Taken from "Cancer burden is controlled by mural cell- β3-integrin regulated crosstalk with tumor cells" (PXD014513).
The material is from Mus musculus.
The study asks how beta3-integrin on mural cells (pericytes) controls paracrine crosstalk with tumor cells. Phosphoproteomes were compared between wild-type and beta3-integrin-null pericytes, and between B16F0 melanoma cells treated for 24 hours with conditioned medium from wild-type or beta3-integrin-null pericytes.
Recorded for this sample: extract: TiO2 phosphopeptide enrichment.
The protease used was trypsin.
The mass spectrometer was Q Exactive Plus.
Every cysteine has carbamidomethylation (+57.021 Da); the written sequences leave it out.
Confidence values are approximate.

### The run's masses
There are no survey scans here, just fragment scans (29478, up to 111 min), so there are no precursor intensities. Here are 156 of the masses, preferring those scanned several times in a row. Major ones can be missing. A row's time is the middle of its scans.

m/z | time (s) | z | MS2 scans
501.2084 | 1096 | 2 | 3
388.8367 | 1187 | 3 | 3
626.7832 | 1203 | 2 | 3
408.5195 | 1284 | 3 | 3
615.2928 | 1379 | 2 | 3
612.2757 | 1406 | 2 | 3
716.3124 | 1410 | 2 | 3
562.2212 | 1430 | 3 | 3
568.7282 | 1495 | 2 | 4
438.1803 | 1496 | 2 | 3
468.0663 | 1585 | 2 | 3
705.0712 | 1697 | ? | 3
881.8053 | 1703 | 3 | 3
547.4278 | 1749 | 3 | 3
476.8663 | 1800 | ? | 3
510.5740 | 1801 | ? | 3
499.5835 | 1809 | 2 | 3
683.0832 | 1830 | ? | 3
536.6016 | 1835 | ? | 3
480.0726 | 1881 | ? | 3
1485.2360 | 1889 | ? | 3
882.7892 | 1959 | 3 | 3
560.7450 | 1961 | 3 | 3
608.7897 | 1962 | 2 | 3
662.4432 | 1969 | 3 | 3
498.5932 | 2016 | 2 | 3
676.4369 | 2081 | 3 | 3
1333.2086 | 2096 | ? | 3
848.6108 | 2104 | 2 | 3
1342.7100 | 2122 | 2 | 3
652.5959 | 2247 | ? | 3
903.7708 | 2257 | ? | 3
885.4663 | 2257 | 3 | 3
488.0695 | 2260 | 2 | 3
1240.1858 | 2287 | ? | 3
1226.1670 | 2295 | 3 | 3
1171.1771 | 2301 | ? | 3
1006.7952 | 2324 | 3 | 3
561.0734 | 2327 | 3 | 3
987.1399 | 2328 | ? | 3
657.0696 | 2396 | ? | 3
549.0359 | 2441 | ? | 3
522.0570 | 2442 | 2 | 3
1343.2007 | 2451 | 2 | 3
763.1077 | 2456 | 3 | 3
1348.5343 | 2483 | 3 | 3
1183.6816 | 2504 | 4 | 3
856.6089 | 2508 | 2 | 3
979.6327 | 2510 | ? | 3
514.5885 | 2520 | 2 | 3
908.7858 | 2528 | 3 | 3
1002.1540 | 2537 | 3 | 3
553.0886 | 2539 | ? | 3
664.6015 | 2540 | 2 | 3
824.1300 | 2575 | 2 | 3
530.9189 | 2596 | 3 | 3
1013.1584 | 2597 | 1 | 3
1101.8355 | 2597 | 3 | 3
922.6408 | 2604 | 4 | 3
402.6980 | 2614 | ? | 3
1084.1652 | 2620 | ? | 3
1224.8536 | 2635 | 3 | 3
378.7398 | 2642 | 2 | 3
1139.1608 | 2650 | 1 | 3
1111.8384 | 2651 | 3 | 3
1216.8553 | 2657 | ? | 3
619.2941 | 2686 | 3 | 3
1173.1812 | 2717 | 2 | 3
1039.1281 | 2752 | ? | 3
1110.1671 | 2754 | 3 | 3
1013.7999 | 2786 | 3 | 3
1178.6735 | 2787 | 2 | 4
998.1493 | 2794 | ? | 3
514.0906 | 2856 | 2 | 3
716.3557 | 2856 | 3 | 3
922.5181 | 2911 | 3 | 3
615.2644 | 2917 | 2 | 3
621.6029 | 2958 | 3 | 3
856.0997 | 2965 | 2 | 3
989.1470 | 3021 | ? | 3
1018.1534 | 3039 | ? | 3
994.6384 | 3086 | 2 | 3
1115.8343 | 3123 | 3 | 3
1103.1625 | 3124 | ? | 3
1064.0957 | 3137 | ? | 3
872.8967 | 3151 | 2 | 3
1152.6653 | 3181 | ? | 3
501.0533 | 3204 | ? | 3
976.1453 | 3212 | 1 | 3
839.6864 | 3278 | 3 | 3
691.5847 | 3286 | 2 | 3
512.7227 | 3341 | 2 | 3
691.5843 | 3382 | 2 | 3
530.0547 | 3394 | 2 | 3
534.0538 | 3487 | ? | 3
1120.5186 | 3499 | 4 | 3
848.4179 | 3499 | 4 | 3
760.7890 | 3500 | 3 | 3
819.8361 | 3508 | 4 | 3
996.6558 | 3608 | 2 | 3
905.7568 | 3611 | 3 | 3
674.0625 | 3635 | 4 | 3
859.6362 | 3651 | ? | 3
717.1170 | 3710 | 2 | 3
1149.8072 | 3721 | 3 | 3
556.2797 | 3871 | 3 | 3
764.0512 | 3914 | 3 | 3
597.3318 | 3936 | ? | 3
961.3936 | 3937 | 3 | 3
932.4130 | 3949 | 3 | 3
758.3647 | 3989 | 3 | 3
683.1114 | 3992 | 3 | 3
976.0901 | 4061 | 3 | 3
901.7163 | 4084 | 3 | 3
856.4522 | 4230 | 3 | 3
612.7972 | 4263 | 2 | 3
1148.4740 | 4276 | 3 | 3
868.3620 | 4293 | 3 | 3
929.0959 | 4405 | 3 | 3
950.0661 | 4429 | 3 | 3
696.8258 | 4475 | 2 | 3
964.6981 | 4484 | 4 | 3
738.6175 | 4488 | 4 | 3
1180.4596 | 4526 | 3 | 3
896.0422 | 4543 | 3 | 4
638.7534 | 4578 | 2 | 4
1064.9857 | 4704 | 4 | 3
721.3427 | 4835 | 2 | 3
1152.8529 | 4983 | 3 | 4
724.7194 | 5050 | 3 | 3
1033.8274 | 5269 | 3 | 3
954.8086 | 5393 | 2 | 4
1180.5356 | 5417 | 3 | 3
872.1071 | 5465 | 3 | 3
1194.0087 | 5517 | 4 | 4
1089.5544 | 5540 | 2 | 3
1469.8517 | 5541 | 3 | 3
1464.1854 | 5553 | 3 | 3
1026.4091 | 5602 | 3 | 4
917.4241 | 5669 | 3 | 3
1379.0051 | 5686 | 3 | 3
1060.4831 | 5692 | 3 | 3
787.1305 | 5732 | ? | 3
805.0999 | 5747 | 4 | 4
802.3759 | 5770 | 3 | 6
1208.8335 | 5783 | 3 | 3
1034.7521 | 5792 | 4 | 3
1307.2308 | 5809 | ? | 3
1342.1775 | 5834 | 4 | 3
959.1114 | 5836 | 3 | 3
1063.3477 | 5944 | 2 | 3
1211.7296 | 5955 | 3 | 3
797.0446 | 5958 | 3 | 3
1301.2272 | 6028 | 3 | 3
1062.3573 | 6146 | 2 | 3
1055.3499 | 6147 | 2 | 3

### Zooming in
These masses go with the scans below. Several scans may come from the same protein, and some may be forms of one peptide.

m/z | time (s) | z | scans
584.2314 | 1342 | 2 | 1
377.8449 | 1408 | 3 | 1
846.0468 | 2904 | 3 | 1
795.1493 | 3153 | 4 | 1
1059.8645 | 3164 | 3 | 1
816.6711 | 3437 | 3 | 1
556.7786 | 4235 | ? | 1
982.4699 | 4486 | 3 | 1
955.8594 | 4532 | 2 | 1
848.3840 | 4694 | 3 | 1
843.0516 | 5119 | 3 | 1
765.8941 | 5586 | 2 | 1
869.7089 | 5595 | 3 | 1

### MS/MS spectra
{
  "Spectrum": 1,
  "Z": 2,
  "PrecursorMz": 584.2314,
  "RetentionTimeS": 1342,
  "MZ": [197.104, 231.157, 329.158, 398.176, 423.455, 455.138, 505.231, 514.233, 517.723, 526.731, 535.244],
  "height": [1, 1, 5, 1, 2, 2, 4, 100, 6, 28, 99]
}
Labelled peaks: none
Candidates: none found

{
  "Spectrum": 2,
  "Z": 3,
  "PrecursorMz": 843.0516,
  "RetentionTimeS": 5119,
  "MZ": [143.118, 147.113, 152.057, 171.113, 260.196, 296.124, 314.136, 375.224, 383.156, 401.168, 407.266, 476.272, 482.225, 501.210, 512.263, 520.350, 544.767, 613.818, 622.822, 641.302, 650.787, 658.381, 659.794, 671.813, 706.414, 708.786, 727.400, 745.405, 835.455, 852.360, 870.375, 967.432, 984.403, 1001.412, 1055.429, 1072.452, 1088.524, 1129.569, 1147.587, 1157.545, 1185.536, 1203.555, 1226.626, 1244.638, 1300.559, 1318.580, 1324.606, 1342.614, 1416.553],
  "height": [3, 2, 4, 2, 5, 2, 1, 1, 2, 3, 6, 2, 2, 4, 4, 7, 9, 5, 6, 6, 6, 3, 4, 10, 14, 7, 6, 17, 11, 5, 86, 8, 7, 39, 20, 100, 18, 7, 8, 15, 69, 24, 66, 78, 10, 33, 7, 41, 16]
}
Labelled peaks:
147.113,y1
260.196,y2
296.124,PSE-H2O internal
314.136,PSE internal
375.224,y3
401.168,PSES internal
476.272,y4
501.210,b8^2+
512.263,b4
622.822,y12-H3PO4^2+
641.302,b5
658.381,y6-H3PO4
671.813,y12^2+
745.405,y7-H3PO4
852.360,b7-H2O
870.375,b7
1001.412,b8
1055.429,b9-NH3
1072.452,b9
1147.587,y11-H3PO4
1157.545,a10
1185.536,b10
1244.638,y12-H3PO4
1324.606,y12-H2O
1342.614,y12
Candidates:
* HNLFEDNMALPSESVSS(+79.97)LTDLK | 60%
* HNLFEDNMALPSESVS(+79.97)SLTDLK | 35%
The fragments leave the site open.
Source protein: Protein Niban 1 (Niban1, Q3UW53)

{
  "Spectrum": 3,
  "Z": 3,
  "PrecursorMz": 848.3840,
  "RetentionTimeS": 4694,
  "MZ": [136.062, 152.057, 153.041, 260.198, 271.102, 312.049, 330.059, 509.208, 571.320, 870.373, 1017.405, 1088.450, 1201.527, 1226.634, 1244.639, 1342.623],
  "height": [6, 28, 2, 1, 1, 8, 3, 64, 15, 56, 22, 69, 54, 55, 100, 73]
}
Labelled peaks:
260.198,y2
509.208,b8^2+
870.373,b7
1017.405,b8
1088.450,b9
1201.527,b10
1244.639,y12-H3PO4
1342.623,y12
Candidates:
* HNLFEDNM(+15.99)ALPSESVS(+79.97)SLTDLK | 20%
* HNLFEDNM(+15.99)ALPSESVSS(+79.97)LTDLK | 15%
* HNLFEDNM(+15.99)ALPSES(+79.97)VSSLTDLK | 15%
* HNLFEDNM(+15.99)ALPSESVSSLT(+79.97)DLK | 5%
The fragments leave the site open.
Source protein: Protein Niban 1 (Niban1, Q3UW53), if the peptide is right

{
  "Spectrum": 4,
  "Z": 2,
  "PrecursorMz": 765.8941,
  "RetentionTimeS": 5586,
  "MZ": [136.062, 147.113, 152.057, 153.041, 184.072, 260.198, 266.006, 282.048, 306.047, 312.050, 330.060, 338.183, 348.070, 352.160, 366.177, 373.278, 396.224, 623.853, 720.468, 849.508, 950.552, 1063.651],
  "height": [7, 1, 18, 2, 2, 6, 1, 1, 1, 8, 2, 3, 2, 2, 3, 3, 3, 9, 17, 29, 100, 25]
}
Labelled peaks:
147.113,y1
260.198,y2
282.048,S(+79.97)GG internal
373.278,y3
623.853,y12-H3PO4^2+
720.468,y6
849.508,y7
950.552,y8
1063.651,y9
Candidates:
* VSS(+79.97)GGLTESLFILK | 85%
* VS(+79.97)SGGLTESLFILK | 15%
The fragments leave the site open.
Source protein: DENN domain-containing protein 1B (Dennd1b, Q3U1T9)

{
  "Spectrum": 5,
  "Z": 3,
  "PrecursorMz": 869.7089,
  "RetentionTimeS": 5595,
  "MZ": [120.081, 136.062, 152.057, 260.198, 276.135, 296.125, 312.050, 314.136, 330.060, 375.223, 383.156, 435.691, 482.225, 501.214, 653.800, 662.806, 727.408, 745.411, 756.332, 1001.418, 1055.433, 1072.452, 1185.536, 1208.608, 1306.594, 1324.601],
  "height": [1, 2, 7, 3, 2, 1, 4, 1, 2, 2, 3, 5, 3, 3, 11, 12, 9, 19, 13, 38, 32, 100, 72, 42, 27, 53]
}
Labelled peaks:
120.081,immonium F
260.198,y2
375.223,y3
435.691,b7^2+
501.214,b8^2+
662.806,y12-H3PO4^2+
745.411,y7-H3PO4
756.332,b6
1001.418,b8
1055.433,b9-NH3
1072.452,b9
1185.536,b10
1324.601,y12-H3PO4
Candidates:
* HNLFEDNMALPS(+79.97)ESVSS(+79.97)LTDLK | 20%
* HNLFEDNMALPS(+79.97)ESVS(+79.97)SLTDLK | 20%
* HNLFEDNMALPSES(+79.97)VSS(+79.97)LTDLK | 20%
* HNLFEDNMALPSES(+79.97)VS(+79.97)SLTDLK | 10%
The fragments leave the site open.
Source protein: Protein Niban 1 (Niban1, Q3UW53), if the peptide is right

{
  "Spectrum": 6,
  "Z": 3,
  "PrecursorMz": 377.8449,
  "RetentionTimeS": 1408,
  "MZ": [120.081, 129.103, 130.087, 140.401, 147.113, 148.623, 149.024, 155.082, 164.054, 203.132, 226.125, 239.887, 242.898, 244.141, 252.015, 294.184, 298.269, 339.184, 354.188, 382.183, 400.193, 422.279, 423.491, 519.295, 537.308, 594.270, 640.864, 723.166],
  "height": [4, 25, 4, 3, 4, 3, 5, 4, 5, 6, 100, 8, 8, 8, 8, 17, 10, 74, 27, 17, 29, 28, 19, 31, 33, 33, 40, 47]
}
Labelled peaks:
120.081,immonium F
129.103,y1-H2O
130.087,y1-NH3
147.113,y1
203.132,y3-NH3^2+
244.141,b2
294.184,y2
400.193,b4-H3PO4
422.279,y3
519.295,y4-H2O
537.308,y4
Candidates:
* RSSS(+79.97)PDKFK | 55%
* RSS(+79.97)SPDKFK | 40%
The fragments leave the site open.
Source protein: Coiled-coil domain-containing protein 6 (Ccdc6, D3YZP9)

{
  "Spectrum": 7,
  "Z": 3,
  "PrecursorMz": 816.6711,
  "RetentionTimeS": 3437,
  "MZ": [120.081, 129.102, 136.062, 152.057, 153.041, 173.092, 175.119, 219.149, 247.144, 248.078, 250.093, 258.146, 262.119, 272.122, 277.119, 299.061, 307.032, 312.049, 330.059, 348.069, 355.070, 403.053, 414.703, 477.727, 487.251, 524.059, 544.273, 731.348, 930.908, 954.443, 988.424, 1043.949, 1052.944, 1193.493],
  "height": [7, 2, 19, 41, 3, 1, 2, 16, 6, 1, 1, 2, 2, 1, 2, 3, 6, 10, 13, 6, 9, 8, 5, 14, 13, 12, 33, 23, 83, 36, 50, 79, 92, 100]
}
Labelled peaks: none
Candidates: unknown

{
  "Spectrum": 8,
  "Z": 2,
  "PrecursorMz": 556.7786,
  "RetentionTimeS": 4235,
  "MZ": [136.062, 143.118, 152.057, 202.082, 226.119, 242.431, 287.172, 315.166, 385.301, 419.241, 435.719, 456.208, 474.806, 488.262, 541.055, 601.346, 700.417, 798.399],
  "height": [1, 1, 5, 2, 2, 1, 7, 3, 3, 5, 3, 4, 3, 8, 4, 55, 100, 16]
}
Labelled peaks:
202.082,b3
287.172,a4
315.166,b4
419.241,y3
488.262,y4-H3PO4
601.346,y5-H3PO4
700.417,y6-H3PO4
798.399,y6
Candidates:
* SGGIVIS(+79.97)PFR | 99%
Source protein: Coiled-coil domain-containing protein 6 (Ccdc6, D3YZP9)

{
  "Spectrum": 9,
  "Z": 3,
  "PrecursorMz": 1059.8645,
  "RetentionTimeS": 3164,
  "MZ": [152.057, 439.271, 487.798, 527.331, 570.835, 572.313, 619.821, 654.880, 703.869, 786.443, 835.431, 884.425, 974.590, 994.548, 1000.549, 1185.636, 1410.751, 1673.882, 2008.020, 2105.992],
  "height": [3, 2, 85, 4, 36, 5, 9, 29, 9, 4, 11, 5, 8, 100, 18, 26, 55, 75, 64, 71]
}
Labelled peaks:
439.271,y8^2+
487.798,y9^2+
527.331,y5
570.835,y11-H3PO4^2+
572.313,b6
619.821,y11^2+
654.880,y13-H3PO4^2+
703.869,y13^2+
835.431,y16-H3PO4^2+
884.425,y16^2+
974.590,y9
1185.636,b13
1410.751,b15
1673.882,b18-H3PO4
Candidates:
* AATATRPPGPPPAPQPPS(+79.97)PAPS(+79.97)PPPRPALAR | 90%
Source protein: Proline-rich AKT1 substrate 1 (Akt1s1, Q9D1F4)

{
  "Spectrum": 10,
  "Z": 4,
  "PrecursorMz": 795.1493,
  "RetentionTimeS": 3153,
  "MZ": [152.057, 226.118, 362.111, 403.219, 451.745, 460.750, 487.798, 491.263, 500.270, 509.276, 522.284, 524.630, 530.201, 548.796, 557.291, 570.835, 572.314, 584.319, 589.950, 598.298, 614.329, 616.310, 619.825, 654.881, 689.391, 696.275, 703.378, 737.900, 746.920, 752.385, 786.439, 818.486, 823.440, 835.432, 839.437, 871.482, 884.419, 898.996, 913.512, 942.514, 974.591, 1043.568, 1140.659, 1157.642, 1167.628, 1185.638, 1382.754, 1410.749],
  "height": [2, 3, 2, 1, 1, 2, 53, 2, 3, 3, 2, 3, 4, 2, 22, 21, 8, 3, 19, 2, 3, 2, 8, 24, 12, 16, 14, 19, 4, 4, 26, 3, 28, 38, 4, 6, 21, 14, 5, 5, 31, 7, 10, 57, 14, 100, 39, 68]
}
The same neutral mass as scan 9, in a different charge state and at about the same time. The peaks in common include that scan's b6, b13, b15, y9, y9^2+, y11^2+ and y16^2+.
Labelled peaks:
226.118,b3-H2O
362.111,PPS(+79.97) internal
403.219,b9-H2O^2+
451.745,b10-H2O^2+
460.750,b10^2+
487.798,y9^2+
491.263,PPAPQ internal
500.270,b11-H2O^2+
509.276,b11^2+
530.201,PPS(+79.97)PA internal
548.796,b12-H2O^2+
570.835,y11-H3PO4^2+
572.314,b6
584.319,b13-H2O^2+
589.950,y16^3+
619.825,y11^2+
654.881,y13-H3PO4^2+
823.440,b9
835.432,y16-H3PO4^2+
884.419,y16^2+
974.591,y9
1140.659,y11-H3PO4
1157.642,a13
1167.628,b13-H2O
1185.638,b13
1382.754,a15
1410.749,b15
Candidates:
* AATATRPPGPPPAPQPPS(+79.97)PAPS(+79.97)PPPRPALAR | 90%
Source protein: Proline-rich AKT1 substrate 1 (Akt1s1, Q9D1F4)

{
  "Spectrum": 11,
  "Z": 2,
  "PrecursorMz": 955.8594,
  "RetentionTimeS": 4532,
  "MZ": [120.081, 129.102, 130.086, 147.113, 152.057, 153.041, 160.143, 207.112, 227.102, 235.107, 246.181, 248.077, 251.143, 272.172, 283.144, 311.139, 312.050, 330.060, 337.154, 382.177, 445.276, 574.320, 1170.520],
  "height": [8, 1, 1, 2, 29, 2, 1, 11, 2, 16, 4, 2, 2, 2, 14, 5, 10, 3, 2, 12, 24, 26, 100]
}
Labelled peaks:
120.081,immonium F
129.102,y1-H2O
130.086,y1-NH3
147.113,y1
207.112,a2
235.107,b2
246.181,y2
382.177,b3
445.276,y4
574.320,y5
Candidates:
* AYFYES(+79.97)DDS(+79.97)VEAQVK | 45%
* AYFY(+79.97)ES(+79.97)DDSVEAQVK | 30%
* AYFY(+79.97)ESDDS(+79.97)VEAQVK | 15%
The fragments leave the site open.
Source protein: DENN domain-containing protein 1B (Dennd1b, Q3U1T9)

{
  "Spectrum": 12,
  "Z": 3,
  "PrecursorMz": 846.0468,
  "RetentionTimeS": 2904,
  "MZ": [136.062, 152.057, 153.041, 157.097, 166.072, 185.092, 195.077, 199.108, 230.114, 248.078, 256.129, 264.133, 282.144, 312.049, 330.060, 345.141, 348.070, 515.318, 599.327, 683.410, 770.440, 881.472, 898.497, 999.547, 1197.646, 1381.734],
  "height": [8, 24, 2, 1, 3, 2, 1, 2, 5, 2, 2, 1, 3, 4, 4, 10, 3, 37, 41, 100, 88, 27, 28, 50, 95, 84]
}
Labelled peaks:
157.097,PS-CO internal
185.092,PS internal
199.108,TP internal
230.114,b2
256.129,SPA internal
264.133,PSP-H2O internal
282.144,PSP internal
345.141,b3
515.318,y5
599.327,y12^2+
683.410,y7
770.440,y8
881.472,y9-NH3
898.497,y9
999.547,y10
1197.646,y12
1381.734,y14
Candidates:
* TQDPSS(+79.97)PCTTPSPTTQSPAPSAIK | 55%
* TQDPS(+79.97)SPCTTPSPTTQSPAPSAIK | 20%
* TQDPSSPCTT(+79.97)PSPTTQSPAPSAIK | 10%
The fragments leave the site open.
Source protein: Chromatin assembly factor 1 subunit B (Chaf1b, Q9D0N7)

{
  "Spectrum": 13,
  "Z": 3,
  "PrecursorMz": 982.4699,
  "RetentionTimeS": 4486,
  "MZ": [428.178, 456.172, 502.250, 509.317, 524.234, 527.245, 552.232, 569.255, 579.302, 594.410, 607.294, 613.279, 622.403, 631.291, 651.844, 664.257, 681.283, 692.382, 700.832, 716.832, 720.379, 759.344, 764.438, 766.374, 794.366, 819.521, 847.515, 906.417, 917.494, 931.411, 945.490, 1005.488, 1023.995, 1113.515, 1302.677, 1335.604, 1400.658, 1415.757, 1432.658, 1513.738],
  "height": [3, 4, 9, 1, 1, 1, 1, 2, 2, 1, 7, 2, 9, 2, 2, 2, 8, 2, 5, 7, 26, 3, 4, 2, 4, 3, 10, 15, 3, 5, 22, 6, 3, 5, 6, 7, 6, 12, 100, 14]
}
Labelled peaks:
428.178,PSNE internal
456.172,PDNE internal
502.250,y4
509.317,b5-H3PO4
527.245,PSNEV internal
569.255,PDNEL internal
579.302,a5
607.294,b5
613.279,y5-H2O
622.403,b6-H3PO4
631.291,y5
651.844,b13-H3PO4^2+
692.382,a6
700.832,b13^2+
716.832,y12^2+
720.379,b6
759.344,y6
847.515,b9-H3PO4
906.417,y7
917.494,a9
945.490,b9
1005.488,y8
1113.515,y20^2+
1302.677,b13-H3PO4
1335.604,y11
1400.658,b13
1415.757,b14-H3PO4
1432.658,y12
1513.738,b14
Candidates:
* RVS(+79.97)AILPGAPDNELPSNEVFQEPEEK | 90%
Source protein: Protein Niban 1 (Niban1, Q3UW53)

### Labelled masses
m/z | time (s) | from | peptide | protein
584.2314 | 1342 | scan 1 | unlabelled | -
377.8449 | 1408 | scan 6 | RSSS(+79.97)PDKFK (site uncertain) | Ccdc6
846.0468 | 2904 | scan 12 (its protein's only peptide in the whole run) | TQDPSS(+79.97)PCTTPSPTTQSPAPSAIK (site uncertain) | Chaf1b (rests on one peptide)
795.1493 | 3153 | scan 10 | AATATRPPGPPPAPQPPS(+79.97)PAPS(+79.97)PPPRPALAR | Akt1s1
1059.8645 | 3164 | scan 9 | AATATRPPGPPPAPQPPS(+79.97)PAPS(+79.97)PPPRPALAR | Akt1s1
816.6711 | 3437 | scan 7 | unlabelled | -
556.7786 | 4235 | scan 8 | SGGIVIS(+79.97)PFR | Ccdc6
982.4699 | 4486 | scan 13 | RVS(+79.97)AILPGAPDNELPSNEVFQEPEEK | Niban1
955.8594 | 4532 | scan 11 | AYFYES(+79.97)DDS(+79.97)VEAQVK (site uncertain) | Dennd1b
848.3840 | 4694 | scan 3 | HNLFEDNM(+15.99)ALPSESVS(+79.97)SLTDLK (only a guess) | Niban1, if the peptide is right
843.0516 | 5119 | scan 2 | HNLFEDNMALPSESVSS(+79.97)LTDLK (site uncertain) | Niban1
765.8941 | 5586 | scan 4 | VSS(+79.97)GGLTESLFILK (site uncertain) | Dennd1b
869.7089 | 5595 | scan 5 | HNLFEDNMALPS(+79.97)ESVSS(+79.97)LTDLK (only a guess) | Niban1, if the peptide is right

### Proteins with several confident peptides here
- Scans 2 and 13: 2 peptides of Protein Niban 1 (Niban1, Q3UW53). These scans cover residues 565-586 and 599-624 of its 926 residues. Scans 3 and 5 may belong here too.
- Scans 4 and 11: 2 peptides of DENN domain-containing protein 1B (Dennd1b, Q3U1T9). These scans cover residues 525-539 and 631-644 of its 766 residues.
- Scans 6 and 8: 2 peptides of Coiled-coil domain-containing protein 6 (Ccdc6, D3YZP9). These scans cover residues 39-48 and 409-417 of its 469 residues.